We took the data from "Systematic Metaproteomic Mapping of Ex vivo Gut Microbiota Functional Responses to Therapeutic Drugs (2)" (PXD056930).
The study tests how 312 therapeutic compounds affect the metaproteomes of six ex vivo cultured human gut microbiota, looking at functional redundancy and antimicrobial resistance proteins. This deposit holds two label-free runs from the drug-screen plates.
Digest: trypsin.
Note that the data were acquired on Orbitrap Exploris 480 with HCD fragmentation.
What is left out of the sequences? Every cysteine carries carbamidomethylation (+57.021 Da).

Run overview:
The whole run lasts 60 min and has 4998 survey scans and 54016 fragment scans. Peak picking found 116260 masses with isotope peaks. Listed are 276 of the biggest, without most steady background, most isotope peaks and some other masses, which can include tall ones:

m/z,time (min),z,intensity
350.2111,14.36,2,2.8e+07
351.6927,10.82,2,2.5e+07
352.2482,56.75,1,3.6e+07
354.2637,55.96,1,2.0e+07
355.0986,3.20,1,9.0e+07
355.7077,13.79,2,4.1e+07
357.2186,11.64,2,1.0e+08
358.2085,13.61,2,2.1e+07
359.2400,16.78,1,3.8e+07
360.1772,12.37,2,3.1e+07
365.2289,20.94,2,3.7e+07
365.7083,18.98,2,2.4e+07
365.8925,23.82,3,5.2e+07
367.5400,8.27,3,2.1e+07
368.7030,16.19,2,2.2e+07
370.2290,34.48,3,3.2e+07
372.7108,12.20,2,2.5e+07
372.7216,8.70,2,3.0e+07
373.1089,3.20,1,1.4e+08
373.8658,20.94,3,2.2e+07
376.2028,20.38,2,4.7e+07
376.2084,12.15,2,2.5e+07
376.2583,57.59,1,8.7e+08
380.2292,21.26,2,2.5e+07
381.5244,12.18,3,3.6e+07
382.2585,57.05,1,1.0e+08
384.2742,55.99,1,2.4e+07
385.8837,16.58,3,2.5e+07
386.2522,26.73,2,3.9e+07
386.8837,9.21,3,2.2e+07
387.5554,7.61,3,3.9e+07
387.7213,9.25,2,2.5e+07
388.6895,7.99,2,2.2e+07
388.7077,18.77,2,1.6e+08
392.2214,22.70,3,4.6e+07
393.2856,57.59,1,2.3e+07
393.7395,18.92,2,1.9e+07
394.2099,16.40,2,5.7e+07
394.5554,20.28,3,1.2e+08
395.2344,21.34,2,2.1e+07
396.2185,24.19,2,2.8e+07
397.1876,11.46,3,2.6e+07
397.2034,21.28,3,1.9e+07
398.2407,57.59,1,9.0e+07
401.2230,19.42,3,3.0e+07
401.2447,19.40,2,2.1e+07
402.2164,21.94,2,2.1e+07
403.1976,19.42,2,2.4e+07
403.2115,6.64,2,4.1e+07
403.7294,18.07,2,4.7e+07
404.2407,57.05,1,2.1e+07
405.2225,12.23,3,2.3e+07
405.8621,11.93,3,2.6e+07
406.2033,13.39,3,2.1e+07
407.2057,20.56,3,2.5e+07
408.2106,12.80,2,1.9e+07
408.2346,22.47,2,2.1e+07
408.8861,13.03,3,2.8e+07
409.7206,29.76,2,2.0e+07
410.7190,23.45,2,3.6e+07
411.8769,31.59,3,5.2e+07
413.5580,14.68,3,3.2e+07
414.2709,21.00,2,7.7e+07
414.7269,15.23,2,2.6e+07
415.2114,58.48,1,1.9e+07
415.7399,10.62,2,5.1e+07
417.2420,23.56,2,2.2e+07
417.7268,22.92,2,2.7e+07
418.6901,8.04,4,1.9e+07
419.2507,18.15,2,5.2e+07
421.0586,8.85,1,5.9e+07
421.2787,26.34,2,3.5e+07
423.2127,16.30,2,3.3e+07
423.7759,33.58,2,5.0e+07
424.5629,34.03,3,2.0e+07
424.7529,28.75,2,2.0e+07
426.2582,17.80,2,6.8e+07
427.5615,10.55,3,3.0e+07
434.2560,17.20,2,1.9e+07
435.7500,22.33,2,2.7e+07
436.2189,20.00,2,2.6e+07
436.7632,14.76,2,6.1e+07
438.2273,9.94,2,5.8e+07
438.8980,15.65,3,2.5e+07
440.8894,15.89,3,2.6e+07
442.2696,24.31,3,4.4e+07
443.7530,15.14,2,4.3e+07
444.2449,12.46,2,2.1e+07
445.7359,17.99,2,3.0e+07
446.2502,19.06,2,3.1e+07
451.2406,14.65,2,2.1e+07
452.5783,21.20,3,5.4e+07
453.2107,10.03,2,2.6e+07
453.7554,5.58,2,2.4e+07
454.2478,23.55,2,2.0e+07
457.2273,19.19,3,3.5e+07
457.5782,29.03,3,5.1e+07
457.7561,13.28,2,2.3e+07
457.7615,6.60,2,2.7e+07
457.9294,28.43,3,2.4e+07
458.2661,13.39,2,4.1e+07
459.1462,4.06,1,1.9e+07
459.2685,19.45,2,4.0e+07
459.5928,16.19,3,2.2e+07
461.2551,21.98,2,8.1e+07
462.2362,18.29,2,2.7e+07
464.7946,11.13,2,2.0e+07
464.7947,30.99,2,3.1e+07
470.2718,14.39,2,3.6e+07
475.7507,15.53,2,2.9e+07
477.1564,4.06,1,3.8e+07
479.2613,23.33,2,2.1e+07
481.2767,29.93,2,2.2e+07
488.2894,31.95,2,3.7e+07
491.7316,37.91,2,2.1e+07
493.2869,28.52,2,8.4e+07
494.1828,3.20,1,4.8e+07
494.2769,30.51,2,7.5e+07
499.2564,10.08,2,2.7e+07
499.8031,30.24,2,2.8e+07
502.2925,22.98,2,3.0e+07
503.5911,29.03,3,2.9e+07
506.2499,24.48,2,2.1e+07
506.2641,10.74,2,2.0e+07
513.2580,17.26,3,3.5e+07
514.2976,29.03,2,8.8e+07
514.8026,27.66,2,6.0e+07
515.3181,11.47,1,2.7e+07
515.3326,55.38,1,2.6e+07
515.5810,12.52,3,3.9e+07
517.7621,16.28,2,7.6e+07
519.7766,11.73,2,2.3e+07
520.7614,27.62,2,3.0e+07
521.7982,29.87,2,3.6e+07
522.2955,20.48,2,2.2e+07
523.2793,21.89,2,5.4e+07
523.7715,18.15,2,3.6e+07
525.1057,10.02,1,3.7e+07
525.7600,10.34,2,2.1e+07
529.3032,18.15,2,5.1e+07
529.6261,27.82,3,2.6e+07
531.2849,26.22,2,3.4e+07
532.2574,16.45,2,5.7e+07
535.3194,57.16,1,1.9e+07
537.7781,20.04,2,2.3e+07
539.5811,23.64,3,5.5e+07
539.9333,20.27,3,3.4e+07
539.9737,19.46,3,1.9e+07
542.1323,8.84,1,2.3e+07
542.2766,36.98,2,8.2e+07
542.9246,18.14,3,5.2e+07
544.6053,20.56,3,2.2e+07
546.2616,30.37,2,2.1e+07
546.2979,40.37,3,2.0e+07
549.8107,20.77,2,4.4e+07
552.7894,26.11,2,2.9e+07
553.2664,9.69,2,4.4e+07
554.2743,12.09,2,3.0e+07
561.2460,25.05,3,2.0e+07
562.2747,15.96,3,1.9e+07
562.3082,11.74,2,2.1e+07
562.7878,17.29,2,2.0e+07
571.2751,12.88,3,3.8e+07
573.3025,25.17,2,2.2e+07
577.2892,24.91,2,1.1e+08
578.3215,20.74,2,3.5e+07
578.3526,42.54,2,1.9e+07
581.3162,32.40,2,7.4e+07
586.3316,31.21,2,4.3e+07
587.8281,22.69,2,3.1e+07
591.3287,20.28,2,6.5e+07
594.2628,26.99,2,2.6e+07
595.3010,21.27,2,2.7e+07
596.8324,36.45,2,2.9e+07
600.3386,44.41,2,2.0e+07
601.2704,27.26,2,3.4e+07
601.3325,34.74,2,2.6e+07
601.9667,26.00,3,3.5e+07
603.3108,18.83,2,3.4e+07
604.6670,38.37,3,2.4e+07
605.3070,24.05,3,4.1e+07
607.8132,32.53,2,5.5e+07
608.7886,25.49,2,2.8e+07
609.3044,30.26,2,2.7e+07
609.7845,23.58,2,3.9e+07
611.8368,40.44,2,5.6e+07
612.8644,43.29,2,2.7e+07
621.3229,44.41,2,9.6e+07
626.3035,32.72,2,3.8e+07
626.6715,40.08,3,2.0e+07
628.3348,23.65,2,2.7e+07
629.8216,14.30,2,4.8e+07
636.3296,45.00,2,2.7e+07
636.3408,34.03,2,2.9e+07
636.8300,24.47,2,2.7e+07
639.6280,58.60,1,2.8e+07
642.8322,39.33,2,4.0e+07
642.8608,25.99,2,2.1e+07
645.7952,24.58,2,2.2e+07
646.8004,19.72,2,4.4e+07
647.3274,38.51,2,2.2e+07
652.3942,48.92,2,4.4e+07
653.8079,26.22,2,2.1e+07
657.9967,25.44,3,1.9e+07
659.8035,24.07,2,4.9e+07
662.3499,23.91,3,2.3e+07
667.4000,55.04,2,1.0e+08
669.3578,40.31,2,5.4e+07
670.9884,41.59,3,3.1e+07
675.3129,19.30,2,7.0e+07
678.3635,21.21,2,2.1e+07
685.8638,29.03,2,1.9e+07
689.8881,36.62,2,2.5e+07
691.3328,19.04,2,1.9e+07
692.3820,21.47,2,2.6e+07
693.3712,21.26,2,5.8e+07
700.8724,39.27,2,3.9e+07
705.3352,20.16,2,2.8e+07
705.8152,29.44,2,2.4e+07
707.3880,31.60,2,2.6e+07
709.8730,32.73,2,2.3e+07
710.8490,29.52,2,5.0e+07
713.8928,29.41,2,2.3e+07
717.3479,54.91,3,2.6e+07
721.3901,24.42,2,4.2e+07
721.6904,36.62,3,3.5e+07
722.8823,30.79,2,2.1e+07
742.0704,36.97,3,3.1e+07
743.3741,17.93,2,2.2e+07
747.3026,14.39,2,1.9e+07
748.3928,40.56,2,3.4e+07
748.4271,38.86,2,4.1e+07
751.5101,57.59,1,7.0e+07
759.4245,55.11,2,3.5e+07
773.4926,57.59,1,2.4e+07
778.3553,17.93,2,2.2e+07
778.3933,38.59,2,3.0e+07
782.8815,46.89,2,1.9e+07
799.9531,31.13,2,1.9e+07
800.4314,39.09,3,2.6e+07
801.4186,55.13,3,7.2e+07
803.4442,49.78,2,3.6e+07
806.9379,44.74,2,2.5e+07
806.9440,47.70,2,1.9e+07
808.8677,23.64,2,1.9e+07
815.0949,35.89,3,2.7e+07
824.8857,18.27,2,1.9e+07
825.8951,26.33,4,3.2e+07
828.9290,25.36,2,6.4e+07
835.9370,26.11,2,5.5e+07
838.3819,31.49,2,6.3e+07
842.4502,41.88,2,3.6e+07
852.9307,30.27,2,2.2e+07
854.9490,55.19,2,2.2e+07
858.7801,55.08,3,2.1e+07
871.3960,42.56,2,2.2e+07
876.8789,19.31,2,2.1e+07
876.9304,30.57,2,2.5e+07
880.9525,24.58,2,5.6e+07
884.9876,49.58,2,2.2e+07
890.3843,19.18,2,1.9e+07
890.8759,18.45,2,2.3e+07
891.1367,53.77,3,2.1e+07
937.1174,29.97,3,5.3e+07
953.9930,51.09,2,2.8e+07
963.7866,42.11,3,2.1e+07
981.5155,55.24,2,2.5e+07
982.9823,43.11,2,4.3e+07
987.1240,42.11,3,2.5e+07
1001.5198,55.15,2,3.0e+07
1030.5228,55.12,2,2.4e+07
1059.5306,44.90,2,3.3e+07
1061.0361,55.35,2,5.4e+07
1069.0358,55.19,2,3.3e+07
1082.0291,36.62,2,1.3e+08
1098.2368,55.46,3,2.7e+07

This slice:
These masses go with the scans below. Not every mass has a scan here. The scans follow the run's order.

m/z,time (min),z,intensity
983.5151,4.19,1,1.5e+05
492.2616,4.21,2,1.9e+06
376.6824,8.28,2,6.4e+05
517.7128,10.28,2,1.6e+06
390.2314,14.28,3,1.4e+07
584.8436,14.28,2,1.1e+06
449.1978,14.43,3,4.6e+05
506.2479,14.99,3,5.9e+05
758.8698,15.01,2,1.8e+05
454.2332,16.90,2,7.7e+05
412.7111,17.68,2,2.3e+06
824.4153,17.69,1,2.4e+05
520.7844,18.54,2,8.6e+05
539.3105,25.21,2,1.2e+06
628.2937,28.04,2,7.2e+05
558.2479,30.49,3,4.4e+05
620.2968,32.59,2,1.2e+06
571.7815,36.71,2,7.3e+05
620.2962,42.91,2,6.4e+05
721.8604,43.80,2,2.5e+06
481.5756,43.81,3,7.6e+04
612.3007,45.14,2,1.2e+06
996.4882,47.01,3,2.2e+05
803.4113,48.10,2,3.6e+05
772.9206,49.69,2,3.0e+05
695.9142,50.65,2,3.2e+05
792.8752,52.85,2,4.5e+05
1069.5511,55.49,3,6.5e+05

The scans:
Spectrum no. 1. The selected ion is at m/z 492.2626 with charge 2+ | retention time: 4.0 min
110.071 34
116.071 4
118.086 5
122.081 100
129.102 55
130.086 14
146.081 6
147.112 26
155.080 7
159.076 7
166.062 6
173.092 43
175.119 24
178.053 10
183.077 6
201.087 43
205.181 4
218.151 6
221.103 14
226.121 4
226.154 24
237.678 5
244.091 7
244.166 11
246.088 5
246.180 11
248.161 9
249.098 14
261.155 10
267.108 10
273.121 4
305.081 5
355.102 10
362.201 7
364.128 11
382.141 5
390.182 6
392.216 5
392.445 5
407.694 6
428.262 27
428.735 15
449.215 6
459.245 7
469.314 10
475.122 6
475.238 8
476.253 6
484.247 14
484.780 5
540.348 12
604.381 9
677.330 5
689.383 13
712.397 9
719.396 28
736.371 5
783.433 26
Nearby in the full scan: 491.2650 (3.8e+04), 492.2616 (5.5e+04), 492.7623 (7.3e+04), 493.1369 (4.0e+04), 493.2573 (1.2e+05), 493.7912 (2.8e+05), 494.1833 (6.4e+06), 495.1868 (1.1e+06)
Assignment: AEAGDAPKPK
Conf.: 99%
Labelled peaks:
129.102  y1-H2O
173.092  a2
201.087  b2
147.112  y1
783.433  y8
226.154  y2-H2O
130.086  y1-NH3
540.348  y5
244.166  y2
469.314  y4
712.397  y7
244.091  int. AGD
183.077  b2-H2O
392.216  y8++

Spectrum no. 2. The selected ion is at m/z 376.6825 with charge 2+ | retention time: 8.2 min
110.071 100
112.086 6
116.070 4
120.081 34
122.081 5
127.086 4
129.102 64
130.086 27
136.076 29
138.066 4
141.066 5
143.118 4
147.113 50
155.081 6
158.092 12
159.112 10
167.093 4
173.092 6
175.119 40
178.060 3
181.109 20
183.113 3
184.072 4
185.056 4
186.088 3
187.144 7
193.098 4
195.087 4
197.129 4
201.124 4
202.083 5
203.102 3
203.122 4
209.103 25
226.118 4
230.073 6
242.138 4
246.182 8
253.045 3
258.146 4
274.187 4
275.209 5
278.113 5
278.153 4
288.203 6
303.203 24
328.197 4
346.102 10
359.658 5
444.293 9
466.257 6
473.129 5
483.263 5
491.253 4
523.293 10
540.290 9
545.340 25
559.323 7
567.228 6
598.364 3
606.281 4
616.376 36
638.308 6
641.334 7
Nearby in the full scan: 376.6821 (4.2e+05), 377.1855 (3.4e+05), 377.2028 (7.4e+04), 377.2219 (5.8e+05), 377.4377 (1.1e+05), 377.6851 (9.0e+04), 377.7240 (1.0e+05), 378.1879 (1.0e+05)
Assignment: NDGYGVK
Conf.: 99%
Labelled peaks:
129.102  y1-H2O
147.113  y1
136.076  imm(Y)
130.086  y1-NH3
303.203  y3
523.293  y5
246.182  y2
638.308  y6
230.073  b2
466.257  y4
202.083  a2
278.113  int. GYG

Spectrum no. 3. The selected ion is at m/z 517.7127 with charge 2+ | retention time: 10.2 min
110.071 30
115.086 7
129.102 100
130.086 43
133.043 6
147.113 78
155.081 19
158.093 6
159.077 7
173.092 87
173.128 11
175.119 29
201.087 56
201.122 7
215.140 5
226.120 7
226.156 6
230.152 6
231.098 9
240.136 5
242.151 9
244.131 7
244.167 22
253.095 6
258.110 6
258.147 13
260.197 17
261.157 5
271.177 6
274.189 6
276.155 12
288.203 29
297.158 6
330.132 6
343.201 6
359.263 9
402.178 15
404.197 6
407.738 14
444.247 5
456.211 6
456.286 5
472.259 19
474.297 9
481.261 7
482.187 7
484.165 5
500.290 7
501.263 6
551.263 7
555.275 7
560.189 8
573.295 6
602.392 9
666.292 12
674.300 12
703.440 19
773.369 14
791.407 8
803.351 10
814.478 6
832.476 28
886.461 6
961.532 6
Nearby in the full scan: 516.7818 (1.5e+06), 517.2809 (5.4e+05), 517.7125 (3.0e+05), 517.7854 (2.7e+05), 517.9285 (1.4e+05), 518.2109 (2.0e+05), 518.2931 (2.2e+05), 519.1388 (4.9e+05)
Assignment: ACHDFCPK
Conf.: 99%
Labelled peaks:
129.102  y1-H2O
147.113  y1
130.086  y1-NH3
110.071  imm(H)
244.167  y2
402.178  y6++
666.292  y5
803.351  y6
560.189  int. CHDF
482.187  y7++
551.263  y4
133.043  imm(C(cam))
404.197  y3
226.156  y2-H2O
484.165  b4

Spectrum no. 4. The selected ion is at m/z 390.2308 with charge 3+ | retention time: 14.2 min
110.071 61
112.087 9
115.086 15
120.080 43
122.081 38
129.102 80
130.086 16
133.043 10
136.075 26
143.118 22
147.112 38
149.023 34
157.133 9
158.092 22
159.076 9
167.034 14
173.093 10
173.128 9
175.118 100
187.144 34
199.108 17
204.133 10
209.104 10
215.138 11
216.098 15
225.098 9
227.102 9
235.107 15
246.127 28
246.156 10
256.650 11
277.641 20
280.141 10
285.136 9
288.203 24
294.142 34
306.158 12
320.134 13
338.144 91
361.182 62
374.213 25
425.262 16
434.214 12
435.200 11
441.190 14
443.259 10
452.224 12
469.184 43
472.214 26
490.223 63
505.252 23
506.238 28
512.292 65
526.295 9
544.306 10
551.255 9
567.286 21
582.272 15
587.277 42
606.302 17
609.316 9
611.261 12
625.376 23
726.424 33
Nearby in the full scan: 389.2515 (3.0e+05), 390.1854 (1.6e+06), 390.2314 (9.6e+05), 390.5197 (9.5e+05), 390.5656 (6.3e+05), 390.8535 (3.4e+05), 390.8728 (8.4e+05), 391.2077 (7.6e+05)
Assignment: KTGGVTISHLR
Conf.: 99%
Labelled peaks:
175.118  y1
512.292  y4
110.071  imm(H)
726.424  y6
288.203  y2
625.376  y5
158.092  y1-NH3
425.262  y3
216.098  int. TGG
256.650  y4++
443.259  b5
544.306  b6
526.295  b6-H2O
112.087  imm(R-NH3)
Probable second peptide in the scan: AEHMIPEGER, charge 3, m/z 390.19; its peaks: b3 338.144, y3 361.182, b4 469.184, y4 490.223, b5 582.272, y5 587.277

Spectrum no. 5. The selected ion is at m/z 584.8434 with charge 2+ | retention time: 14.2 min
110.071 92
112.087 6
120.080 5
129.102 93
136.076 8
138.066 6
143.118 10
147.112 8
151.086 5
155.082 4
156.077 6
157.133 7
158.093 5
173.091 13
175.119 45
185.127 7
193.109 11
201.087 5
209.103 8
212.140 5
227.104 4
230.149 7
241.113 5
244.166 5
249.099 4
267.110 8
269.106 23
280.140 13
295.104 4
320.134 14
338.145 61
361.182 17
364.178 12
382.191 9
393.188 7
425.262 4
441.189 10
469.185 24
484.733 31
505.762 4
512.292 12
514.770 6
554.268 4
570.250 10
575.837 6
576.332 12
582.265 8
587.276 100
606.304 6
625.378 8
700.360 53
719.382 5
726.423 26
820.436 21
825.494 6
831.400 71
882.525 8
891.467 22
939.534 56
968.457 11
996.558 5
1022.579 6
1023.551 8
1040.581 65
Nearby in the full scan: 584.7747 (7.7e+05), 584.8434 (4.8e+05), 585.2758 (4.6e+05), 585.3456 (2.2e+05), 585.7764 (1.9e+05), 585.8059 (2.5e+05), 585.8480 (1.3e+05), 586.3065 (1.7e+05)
Same neutral mass as scan 4, in a different charge state and at about the same time. Shared peaks include scan 4's y1, y3, y4, y5 and y6.
Assignment: KTGGVTISHLR
Conf.: 99%
Labelled peaks:
110.071  imm(H)
1040.581  y10
939.534  y9
175.119  y1
726.423  y6
576.332  prec-NH3++
512.292  y4
1023.551  y10-NH3
625.378  y5
230.149  b2
575.837  prec-H2O++
1022.579  y10-H2O
825.494  y7
112.087  imm(R-NH3)
158.093  y1-NH3
212.140  b2-H2O
425.262  y3
Probable second peptide in the scan: AEHMIPEGER, charge 2, m/z 584.77; its peaks: b2 201.087, b3 338.145, y3 361.182, b4 469.185, b5 582.265, y5 587.276, y6 700.360, y7 831.400, y8 968.457

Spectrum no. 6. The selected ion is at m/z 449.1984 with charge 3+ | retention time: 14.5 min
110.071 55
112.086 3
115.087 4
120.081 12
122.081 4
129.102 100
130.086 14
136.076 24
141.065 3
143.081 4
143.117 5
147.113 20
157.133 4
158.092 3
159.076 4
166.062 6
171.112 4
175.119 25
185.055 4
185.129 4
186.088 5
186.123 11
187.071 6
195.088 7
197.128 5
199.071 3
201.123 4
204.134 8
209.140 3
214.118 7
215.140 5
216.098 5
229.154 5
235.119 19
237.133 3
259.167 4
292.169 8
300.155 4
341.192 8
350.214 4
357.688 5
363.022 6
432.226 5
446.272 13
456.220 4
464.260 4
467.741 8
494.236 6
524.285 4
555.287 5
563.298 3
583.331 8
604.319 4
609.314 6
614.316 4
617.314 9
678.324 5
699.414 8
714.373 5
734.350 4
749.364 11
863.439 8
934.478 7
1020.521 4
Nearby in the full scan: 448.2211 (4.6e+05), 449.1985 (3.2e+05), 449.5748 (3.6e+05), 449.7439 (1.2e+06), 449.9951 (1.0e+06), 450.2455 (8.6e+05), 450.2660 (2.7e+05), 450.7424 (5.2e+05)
Assignment: NEDSGEMHGLTR
Conf.: 90%
Labelled peaks:
110.071  imm(H)
175.119  y1
446.272  y4
186.123  y3-H2O++
292.169  y5++
583.331  y5
494.236  y9++
357.688  y6++
714.373  y6
216.098  a2
158.092  y1-NH3
112.086  imm(R-NH3)
Probable second peptide in the scan: TKPHVNVGTIGHVDHGK, charge 4, m/z 449.74; its peaks: y1 147.113, y2 204.134, y3 341.192, y4 456.220, b4 464.260, y5 555.287, y7 749.364, y10 1020.521

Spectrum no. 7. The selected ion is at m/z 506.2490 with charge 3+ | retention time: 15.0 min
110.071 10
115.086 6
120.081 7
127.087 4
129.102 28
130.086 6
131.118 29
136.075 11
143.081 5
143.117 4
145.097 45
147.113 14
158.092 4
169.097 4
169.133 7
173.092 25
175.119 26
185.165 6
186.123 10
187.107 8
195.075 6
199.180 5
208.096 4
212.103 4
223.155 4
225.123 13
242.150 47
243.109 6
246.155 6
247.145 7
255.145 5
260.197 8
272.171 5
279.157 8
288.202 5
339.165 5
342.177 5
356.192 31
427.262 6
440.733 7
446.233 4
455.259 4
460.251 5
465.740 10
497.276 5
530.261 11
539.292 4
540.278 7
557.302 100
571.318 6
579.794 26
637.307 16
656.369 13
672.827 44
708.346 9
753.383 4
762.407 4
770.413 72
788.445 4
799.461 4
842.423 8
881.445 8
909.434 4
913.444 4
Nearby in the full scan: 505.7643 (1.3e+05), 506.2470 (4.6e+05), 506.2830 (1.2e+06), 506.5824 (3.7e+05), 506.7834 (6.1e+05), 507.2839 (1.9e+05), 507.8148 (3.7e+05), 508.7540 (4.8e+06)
Assignment: TAADVEAGRAEAAER
Conf.: 99%
Labelled peaks:
145.097  a2
672.827  y13++
175.119  y1
579.794  y11++
173.092  b2
637.307  y12++
530.261  y10++
465.740  y9++
708.346  y14++
913.444  y9-NH3
158.092  y1-NH3
446.233  y4

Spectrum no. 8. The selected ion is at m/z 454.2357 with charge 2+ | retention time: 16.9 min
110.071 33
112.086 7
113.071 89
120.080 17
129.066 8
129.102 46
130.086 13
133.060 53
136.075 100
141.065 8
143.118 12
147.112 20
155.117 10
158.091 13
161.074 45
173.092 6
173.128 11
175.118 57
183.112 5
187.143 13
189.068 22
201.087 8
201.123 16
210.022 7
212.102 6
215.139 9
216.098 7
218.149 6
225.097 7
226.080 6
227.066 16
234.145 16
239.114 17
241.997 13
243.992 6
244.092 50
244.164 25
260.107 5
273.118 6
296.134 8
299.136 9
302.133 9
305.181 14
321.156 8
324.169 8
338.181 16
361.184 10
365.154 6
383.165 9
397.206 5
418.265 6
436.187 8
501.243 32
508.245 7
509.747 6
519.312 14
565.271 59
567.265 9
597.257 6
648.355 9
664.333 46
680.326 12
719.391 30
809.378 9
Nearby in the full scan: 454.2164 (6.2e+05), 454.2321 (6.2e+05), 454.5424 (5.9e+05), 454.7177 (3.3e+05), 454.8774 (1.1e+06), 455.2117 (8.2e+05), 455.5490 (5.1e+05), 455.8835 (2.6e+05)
Assignment: GMAETLASK
Conf.: 90%
Labelled peaks:
129.102  y1-H2O
161.074  a2
719.391  y7
189.068  b2
147.112  y1
201.123  y4-NH3++
234.145  y2
519.312  y5
305.181  y3
130.086  y1-NH3
648.355  y6
418.265  y4
260.107  b3

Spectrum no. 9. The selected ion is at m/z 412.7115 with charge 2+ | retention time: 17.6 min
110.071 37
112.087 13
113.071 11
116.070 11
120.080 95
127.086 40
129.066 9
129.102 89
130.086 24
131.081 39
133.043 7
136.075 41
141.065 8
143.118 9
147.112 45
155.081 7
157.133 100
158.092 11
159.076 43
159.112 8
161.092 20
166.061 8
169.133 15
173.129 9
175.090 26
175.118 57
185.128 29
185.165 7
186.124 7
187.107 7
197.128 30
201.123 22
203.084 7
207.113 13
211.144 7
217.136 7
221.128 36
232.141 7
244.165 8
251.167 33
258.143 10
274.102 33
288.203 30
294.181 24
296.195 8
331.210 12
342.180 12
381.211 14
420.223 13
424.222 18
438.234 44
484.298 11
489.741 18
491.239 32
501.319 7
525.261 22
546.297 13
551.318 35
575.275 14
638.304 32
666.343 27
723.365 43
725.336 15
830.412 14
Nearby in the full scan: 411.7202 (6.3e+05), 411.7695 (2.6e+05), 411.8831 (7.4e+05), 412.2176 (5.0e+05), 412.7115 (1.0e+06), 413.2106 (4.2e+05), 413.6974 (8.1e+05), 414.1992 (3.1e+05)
Assignment: TGDIGSFK
Conf.: 99%
Labelled peaks:
120.080  imm(F)
129.102  y1-H2O
147.112  y1
438.234  y4
723.365  y7
159.076  b2
131.081  a2
551.318  y5
274.102  b3
666.343  y6
130.086  y1-NH3
294.181  y2
381.211  y3
420.223  y4-H2O
258.143  int. IGS
141.065  b2-H2O
Probable second peptide in the scan: TSFCVGR, charge 2, m/z 413.70; its peaks: y1 175.118, y2 232.141, y3 331.210, y4 491.239, y5 638.304, y6 725.336

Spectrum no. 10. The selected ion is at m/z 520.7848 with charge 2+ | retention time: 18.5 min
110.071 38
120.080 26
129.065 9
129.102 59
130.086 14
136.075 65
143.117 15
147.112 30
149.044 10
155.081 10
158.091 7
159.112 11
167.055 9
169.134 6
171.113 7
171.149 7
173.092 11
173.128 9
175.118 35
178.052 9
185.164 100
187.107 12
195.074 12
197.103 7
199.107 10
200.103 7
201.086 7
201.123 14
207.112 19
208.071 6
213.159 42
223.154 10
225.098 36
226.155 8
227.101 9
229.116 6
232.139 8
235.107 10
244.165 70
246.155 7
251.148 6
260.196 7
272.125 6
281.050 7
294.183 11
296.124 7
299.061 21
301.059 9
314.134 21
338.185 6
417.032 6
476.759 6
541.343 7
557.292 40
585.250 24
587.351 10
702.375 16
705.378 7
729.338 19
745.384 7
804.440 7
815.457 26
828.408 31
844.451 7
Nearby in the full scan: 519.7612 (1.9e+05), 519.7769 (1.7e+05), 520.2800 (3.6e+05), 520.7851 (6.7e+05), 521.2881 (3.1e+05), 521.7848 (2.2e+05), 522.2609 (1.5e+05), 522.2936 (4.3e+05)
Assignment: LVVGDPTDPK
Conf.: 99%
Labelled peaks:
185.164  a2
244.165  y2
129.102  y1-H2O
213.159  b2
557.292  y5
828.408  y8
147.112  y1
314.134  int. DPT
729.338  y7
130.086  y1-NH3
226.155  y2-H2O
296.124  int. DPT-H2O
272.125  int. VGD

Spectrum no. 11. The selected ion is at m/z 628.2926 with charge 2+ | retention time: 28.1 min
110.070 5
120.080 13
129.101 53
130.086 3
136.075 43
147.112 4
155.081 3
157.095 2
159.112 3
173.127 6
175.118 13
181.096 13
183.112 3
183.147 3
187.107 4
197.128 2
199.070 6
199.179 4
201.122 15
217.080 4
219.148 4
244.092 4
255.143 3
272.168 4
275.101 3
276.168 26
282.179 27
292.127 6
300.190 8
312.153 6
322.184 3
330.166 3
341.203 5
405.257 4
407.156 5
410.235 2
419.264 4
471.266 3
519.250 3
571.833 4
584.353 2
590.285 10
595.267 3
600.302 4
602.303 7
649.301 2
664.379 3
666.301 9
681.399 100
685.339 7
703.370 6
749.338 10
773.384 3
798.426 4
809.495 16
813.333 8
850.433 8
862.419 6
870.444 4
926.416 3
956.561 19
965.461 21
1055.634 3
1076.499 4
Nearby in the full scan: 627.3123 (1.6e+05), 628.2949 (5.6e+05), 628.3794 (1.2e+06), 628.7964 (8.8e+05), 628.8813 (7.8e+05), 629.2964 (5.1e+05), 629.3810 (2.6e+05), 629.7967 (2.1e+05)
Assignment: ESLLM[+15.9949]AM[+15.9949]CIR
Conf.: 90%
Labelled peaks:
175.118  y1
590.285  b5
749.338  y6-CH4SO
666.301  y5
813.333  y6
602.303  y5-CH4SO
862.419  y7-CH4SO
312.153  b3-H2O
199.070  b2-H2O
217.080  b2
926.416  y7
330.166  b3
595.267  y4
Probable second peptide in the scan: LSVFKPIAQPR, charge 2, m/z 628.38; its peaks: b2 201.122, y2 272.168, b3 300.190, y4 471.266, y6 681.399, y7 809.495, y8 956.561, y9 1055.634

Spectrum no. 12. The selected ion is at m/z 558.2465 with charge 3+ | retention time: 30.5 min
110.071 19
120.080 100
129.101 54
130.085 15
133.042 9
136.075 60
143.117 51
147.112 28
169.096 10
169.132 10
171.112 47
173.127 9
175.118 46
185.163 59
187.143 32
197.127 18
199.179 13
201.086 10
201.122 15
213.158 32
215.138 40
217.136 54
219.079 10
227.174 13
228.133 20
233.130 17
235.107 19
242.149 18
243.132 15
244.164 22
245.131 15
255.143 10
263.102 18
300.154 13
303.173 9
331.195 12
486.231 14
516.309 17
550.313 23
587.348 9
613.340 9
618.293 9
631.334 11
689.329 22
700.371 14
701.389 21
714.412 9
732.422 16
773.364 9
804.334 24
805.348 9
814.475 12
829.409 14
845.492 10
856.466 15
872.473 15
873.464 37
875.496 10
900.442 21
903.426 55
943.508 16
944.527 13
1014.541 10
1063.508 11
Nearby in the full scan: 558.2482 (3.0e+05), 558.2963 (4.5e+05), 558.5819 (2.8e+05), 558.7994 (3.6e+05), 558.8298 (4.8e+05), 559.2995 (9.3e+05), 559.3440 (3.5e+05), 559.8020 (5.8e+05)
Assignment: FDMSEYAESHTISR
Conf.: 99%
Labelled peaks:
120.080  imm(F)
136.075  imm(Y)
175.118  y1
900.442  y8
235.107  a2
110.071  imm(H)
263.102  b2
700.371  y6
829.409  y7
1063.508  y9
613.340  y5

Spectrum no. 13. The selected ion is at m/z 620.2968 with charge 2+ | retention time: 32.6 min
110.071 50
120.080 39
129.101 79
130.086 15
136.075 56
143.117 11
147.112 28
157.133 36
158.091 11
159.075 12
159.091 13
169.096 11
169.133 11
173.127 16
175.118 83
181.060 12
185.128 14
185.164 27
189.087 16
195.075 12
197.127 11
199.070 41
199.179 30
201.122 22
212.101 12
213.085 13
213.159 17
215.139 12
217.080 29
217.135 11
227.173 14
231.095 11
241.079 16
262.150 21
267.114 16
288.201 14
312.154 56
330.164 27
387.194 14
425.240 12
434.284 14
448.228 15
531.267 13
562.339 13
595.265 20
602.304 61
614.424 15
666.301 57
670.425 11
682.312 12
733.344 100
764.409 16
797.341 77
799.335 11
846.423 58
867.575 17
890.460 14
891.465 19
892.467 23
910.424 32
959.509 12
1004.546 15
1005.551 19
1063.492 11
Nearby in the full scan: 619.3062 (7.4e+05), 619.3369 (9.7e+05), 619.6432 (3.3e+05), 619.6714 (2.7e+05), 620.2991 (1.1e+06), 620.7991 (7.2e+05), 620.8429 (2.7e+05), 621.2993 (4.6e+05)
Compared with scan 11, the neutral mass is about 15.99 Da lighter. Recurring here: that scan's b2, b3, y1, y4 and y5. Shifted by that mass: that scan's y6 to 797.341, y7 to 910.424.
Assignment: ESLLMAM[+15.9949]CIR
Conf.: 99%
Labelled peaks:
733.344  y6-CH4SO
175.118  y1
797.341  y6
602.304  y5-CH4SO
846.423  y7-CH4SO
666.301  y5
312.154  b3-H2O
199.070  b2-H2O
910.424  y7
217.080  b2
330.164  b3
595.265  y4
189.087  a2
448.228  y3
288.201  y2
531.267  y4-CH4SO
959.509  y8-CH4SO
425.240  b4-H2O
158.091  y1-NH3

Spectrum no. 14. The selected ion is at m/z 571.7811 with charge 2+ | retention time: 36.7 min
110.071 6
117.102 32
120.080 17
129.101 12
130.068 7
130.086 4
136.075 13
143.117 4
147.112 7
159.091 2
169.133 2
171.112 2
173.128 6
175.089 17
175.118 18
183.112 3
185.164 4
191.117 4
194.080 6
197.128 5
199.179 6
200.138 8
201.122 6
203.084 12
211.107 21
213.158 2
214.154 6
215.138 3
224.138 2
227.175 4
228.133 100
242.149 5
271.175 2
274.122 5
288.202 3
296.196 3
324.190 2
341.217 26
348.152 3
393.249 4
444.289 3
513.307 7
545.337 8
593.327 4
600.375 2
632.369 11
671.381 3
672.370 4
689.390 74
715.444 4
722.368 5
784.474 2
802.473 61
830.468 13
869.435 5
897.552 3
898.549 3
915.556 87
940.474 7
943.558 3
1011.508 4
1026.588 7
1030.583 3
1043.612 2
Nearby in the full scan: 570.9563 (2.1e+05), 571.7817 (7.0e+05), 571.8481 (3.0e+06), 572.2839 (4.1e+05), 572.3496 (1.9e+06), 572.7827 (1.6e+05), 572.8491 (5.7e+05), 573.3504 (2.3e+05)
Assignment: MAAFEAEFVK
Conf.: 90%
Labelled peaks:
120.080  imm(F)
175.089  a2
129.101  y1-H2O
203.084  b2
147.112  y1
940.474  y8
869.435  y7
722.368  y6
274.122  b3
1011.508  y9
593.327  y5
393.249  y3
130.086  y1-NH3

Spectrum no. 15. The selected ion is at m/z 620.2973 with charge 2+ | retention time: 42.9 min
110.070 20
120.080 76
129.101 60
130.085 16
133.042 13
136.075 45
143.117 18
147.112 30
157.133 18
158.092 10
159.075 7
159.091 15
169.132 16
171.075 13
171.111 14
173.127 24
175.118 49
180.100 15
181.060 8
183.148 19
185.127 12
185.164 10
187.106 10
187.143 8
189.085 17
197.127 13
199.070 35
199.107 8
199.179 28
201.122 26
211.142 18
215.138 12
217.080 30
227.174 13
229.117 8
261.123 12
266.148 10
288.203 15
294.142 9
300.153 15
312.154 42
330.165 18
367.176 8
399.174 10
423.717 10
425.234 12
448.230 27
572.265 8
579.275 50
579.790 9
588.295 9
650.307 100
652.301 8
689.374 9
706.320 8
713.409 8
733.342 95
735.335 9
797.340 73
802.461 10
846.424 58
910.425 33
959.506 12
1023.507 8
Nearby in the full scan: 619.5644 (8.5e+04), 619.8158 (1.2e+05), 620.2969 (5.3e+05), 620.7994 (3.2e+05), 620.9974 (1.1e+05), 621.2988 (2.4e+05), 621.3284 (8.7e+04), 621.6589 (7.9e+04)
Same precursor as scan 13, but 10 min later. A modification may sit on another residue here, which would move the fragments between the two sites. Shared peaks include that scan's b2, b3, y1, y2, y3, y6 and y7.
Assignment: ESLLM[+15.9949]AMCIR
Conf.: 99%
Labelled peaks:
650.307  y5
733.342  y6-CH4SO
797.340  y6
846.424  y7-CH4SO
579.275  y4
175.118  y1
312.154  b3-H2O
199.070  b2-H2O
910.425  y7
217.080  b2
448.230  y3
330.165  b3
189.085  a2
288.203  y2
133.042  imm(C(cam))
425.234  b4-H2O
959.506  y8-CH4SO
399.174  y6++
158.092  y1-NH3
588.295  prec-CH4SO++
1023.507  y8
367.176  y6-CH4SO++

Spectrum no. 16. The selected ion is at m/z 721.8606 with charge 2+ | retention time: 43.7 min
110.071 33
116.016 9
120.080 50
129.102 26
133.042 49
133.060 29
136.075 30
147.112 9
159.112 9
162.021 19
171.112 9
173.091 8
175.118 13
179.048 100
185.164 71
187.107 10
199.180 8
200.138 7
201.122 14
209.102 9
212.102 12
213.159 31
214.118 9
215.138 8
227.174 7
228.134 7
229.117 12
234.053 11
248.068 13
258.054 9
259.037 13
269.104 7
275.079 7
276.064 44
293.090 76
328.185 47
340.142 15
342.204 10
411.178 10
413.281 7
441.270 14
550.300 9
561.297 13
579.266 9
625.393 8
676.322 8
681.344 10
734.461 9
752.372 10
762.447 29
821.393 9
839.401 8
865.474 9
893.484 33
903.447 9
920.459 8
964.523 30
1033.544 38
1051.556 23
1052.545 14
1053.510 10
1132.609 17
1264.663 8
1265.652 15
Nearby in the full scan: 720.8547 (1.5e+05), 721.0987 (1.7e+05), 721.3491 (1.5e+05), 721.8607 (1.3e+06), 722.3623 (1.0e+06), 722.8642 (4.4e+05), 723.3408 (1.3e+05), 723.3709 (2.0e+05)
Assignment: VLDLIAHMASVNC
Conf.: 99%
Labelled peaks:
179.048  y1
293.090  y2
185.164  a2
133.042  imm(C(cam))
328.185  b3
276.064  y2-NH3
1033.544  b10-H2O
110.071  imm(H)
893.484  b8
213.159  b2
964.523  b9
762.447  b7
1051.556  b10
1132.609  b11-H2O
340.142  int. AHM
201.122  int. LD-CO
441.270  b4
229.117  int. LD
187.107  int. SV
411.178  int. AHMA
159.112  int. SV-CO
209.102  int. AH
214.118  int. VN
199.180  int. LI-CO
625.393  b6
1264.663  b12
227.174  int. LI
275.079  y2-H2O
269.104  int. HM

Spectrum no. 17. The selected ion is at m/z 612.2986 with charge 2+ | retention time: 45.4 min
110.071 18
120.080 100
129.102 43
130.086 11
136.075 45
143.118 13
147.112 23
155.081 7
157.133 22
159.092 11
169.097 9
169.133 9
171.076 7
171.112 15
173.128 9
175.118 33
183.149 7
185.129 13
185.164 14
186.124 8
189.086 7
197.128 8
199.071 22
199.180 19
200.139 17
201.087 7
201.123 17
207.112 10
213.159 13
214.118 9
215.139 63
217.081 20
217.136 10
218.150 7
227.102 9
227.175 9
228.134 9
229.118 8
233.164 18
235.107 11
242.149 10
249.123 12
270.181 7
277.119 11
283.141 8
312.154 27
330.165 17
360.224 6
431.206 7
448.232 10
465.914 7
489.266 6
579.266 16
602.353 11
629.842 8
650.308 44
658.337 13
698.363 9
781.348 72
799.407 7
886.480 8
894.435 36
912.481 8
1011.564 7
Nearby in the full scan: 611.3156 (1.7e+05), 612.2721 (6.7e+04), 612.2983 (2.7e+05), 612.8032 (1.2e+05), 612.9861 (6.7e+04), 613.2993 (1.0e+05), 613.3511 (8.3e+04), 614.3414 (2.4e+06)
Compared with scan 13, the neutral mass is about 16.00 Da lighter. The peaks in common include scan 13's b2, b3, y1 and y3. Shifted by that mass: that scan's y5 to 650.308, y6 to 781.348, y7 to 894.435.
Assignment: ESLLMAMCIR
Conf.: 99%
Labelled peaks:
781.348  y6
650.308  y5
894.435  y7
175.118  y1
312.154  b3-H2O
199.071  b2-H2O
217.081  b2
330.165  b3
448.232  y3
431.206  y3-NH3
189.086  a2

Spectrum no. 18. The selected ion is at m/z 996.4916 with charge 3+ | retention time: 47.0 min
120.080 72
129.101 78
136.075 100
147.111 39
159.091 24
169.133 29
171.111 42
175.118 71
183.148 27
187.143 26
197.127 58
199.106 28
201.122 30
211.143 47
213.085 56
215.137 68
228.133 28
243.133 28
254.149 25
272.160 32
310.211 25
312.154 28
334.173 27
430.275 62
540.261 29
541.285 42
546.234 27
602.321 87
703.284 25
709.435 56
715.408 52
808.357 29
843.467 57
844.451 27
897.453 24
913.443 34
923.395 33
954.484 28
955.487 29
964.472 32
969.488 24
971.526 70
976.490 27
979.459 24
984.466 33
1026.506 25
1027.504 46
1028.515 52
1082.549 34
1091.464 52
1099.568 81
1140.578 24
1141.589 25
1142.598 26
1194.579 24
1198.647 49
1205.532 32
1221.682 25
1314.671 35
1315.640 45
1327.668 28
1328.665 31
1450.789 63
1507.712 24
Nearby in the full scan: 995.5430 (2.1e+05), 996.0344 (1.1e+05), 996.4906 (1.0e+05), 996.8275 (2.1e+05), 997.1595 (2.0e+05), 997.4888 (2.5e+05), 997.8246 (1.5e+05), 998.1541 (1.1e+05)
Assignment: EKDESNPLAEEGLTFEVQQQLGDGVVR
Conf.: 90%
Labelled peaks:
602.321  y6
1099.568  y10
120.080  imm(F)
175.118  y1
971.526  y9
430.275  y4
843.467  y8
715.408  y7
1198.647  y11
541.285  y10-H2O++
1082.549  y10-NH3
984.466  b9
272.160  int. GLT
1328.665  y12 isotope
540.261  int. PLAEE
955.487  y9-NH3 isotope
1327.668  y12
954.484  y9-NH3
254.149  int. GLT-H2O
703.284  b6

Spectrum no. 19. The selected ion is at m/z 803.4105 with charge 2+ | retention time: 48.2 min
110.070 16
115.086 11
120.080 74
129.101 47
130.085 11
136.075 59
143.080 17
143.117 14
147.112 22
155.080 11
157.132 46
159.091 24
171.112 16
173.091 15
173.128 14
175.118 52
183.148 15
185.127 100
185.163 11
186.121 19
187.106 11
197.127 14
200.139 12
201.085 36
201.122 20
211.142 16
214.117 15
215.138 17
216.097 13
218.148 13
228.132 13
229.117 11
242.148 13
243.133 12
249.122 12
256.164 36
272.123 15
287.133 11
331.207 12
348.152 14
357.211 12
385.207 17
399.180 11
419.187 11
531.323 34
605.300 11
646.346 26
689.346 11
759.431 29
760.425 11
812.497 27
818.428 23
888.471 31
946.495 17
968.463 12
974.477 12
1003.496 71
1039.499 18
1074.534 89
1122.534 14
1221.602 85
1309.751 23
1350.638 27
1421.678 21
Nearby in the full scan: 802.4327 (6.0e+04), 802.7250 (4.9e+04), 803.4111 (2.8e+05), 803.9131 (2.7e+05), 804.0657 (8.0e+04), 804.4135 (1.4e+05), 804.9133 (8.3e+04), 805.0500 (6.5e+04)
Assignment: LAAEFADELDSLGVR
Conf.: 99%
Labelled peaks:
185.127  b2
1074.534  y10
1221.602  y11
120.080  imm(F)
1003.496  y9
175.118  y1
157.132  a2
256.164  b3
201.085  int. AE
531.323  y5
888.471  y8
759.431  y7
1350.638  y12
646.346  y6
1421.678  y13
201.122  int. SL
385.207  b4
215.138  int. EL-CO
143.080  int. AA
171.112  int. LG
173.091  int. AE-CO
272.123  int. AAE
348.152  int. AEF
173.128  int. SL-CO
143.117  int. LG-CO
357.211  a4
331.207  y3
243.133  int. EL
229.117  int. LD
419.187  int. AAEF
115.086  int. AA-CO

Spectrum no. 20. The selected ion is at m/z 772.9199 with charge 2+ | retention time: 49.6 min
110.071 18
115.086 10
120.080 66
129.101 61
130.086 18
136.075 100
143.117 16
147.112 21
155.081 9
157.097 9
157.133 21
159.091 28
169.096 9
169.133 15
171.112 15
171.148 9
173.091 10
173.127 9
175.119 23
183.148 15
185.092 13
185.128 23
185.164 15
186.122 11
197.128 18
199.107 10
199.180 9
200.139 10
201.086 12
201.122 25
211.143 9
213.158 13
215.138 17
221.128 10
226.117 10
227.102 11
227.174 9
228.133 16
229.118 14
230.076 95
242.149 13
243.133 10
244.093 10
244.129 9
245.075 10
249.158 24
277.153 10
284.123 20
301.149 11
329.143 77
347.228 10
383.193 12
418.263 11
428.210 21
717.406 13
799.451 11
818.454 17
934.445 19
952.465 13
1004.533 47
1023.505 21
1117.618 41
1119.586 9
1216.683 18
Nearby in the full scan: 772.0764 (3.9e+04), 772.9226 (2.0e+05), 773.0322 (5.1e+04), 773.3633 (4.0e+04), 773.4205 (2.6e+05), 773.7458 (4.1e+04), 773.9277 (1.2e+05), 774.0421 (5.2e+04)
Assignment: DNVVIWTGELASLK
Conf.: 99%
Labelled peaks:
230.076  b2
329.143  b3
129.101  y1-H2O
1004.533  y9
1117.618  y10
159.091  imm(W)
147.112  y1
428.210  b4
130.086  y1-NH3
1216.683  y11
818.454  y8
717.406  y7
418.263  y4
301.149  a3
347.228  y3

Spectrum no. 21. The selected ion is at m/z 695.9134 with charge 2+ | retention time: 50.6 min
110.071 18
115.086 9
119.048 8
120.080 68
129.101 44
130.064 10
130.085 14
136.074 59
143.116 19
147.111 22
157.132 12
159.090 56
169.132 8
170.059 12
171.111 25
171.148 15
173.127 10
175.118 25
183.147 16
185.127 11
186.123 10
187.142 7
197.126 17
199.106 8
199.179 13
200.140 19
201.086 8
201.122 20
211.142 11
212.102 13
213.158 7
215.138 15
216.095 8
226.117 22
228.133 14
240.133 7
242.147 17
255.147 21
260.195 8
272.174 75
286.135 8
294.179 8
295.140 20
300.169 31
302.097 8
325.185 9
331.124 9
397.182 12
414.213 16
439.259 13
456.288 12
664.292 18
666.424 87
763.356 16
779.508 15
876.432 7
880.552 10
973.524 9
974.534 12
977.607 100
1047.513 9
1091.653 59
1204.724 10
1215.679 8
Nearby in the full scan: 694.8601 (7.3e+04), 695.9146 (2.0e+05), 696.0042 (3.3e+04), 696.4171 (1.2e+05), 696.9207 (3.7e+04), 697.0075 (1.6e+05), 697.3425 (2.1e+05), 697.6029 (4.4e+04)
Assignment: WLNPTLPLPLRA
Conf.: 99%
Labelled peaks:
977.607  y9
666.424  y6
272.174  a2
1091.653  y10
159.090  imm(W)
300.169  b2
414.213  b3
779.508  y7
439.259  y4-NH3
456.288  y4
397.182  b3-NH3
880.552  y8
1204.724  y11
325.185  int. LNP

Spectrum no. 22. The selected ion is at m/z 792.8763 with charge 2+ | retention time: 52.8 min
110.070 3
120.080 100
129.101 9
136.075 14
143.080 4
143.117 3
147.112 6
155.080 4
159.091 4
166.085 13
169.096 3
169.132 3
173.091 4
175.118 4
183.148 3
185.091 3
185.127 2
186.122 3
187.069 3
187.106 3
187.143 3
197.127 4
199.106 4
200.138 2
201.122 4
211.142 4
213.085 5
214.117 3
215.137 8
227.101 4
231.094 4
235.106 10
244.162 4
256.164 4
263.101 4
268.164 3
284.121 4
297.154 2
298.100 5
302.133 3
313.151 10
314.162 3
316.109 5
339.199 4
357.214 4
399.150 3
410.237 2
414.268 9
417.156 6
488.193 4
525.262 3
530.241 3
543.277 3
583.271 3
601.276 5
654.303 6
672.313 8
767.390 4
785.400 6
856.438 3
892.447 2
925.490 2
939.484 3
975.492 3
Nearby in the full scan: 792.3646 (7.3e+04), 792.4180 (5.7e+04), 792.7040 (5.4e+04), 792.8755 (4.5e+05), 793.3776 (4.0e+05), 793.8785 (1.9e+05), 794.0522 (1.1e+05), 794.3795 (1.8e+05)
Assignment: AALTADEIATEADFF
Conf.: 99%
Labelled peaks:
120.080  imm(F)
166.085  y1
235.106  int. DF-CO
313.151  y2
215.137  int. LT
672.313  b7
417.156  int. TADE
654.303  b7-H2O
785.400  b8
213.085  int. TE-H2O
155.080  int. TA-H2O
256.164  b3
231.094  int. TE
263.101  int. DF
143.080  b2
197.127  int. LT-H2O
357.214  b4
173.091  int. TA
284.121  int. ATE-H2O
767.390  b8-H2O
339.199  b4-H2O
187.069  int. AD
856.438  b9
939.484  b10-H2O
302.133  int. ATE
543.277  b6
525.262  b6-H2O
187.143  int. LT-CO
185.127  int. AL
410.237  b5-H2O

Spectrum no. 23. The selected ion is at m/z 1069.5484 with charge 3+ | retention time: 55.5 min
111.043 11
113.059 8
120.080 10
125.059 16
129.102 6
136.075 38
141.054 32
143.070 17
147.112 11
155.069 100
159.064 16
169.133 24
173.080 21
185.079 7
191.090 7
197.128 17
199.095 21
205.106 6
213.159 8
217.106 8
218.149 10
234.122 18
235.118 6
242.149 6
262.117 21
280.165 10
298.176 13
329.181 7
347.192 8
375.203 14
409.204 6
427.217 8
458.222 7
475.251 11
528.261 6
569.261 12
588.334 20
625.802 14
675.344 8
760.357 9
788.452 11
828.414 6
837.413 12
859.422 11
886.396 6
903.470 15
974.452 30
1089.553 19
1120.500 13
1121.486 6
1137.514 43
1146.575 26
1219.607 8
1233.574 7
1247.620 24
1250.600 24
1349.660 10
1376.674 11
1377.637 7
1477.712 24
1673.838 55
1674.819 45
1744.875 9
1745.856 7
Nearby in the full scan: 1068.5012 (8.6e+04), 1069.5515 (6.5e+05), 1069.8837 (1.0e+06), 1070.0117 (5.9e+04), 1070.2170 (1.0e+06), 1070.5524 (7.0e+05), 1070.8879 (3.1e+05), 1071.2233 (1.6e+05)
Assignment: NFIQQEVDYIVLAPVTETGWDTVLQEAK
Conf.: 99%
Labelled peaks:
1673.838  y15
1137.514  b9
136.075  imm(Y)
974.452  b8
1146.575  y10
169.133  int. PV-CO
1477.712  y13
1247.620  y11
1250.600  b10
262.117  b2
588.334  y5
1089.553  y9
234.122  a2
197.128  int. PV
903.470  y8
375.203  b3
1120.500  b9-NH3
298.176  int. PVT
837.413  y15++
147.112  y1
475.251  y4
788.452  y7
859.422  b7
1376.674  y12
1349.660  b11
280.165  int. PVT-H2O
120.080  imm(F)
218.149  y2
760.357  b6
1744.875  y16
213.159  int. IV
347.192  y3
427.217  int. PVTE
1233.574  b10-NH3
458.222  y4-NH3
329.181  y3-H2O
129.102  y1-H2O
242.149  int. IQ
528.261  int. PVTET
828.414  y15-H2O++

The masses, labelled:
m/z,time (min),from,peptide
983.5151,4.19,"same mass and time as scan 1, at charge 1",AEAGDAPKPK
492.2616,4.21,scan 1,AEAGDAPKPK
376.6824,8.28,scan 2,NDGYGVK
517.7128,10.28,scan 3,ACHDFCPK
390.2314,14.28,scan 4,KTGGVTISHLR
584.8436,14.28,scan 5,KTGGVTISHLR
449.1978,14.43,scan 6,NEDSGEMHGLTR
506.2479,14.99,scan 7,TAADVEAGRAEAAER
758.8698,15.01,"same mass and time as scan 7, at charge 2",TAADVEAGRAEAAER
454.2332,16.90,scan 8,GMAETLASK
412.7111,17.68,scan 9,TGDIGSFK
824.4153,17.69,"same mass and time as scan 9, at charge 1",TGDIGSFK
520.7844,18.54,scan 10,LVVGDPTDPK
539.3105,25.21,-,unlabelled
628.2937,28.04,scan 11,ESLLM[+15.9949]AM[+15.9949]CIR
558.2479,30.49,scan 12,FDMSEYAESHTISR
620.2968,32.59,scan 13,ESLLMAM[+15.9949]CIR
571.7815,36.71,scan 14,MAAFEAEFVK
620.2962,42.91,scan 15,ESLLM[+15.9949]AMCIR
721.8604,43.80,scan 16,VLDLIAHMASVNC
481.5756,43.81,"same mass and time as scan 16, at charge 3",VLDLIAHMASVNC
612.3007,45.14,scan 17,ESLLMAMCIR
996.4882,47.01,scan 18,EKDESNPLAEEGLTFEVQQQLGDGVVR
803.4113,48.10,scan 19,LAAEFADELDSLGVR
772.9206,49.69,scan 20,DNVVIWTGELASLK
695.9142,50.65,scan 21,WLNPTLPLPLRA
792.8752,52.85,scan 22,AALTADEIATEADFF
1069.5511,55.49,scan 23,NFIQQEVDYIVLAPVTETGWDTVLQEAK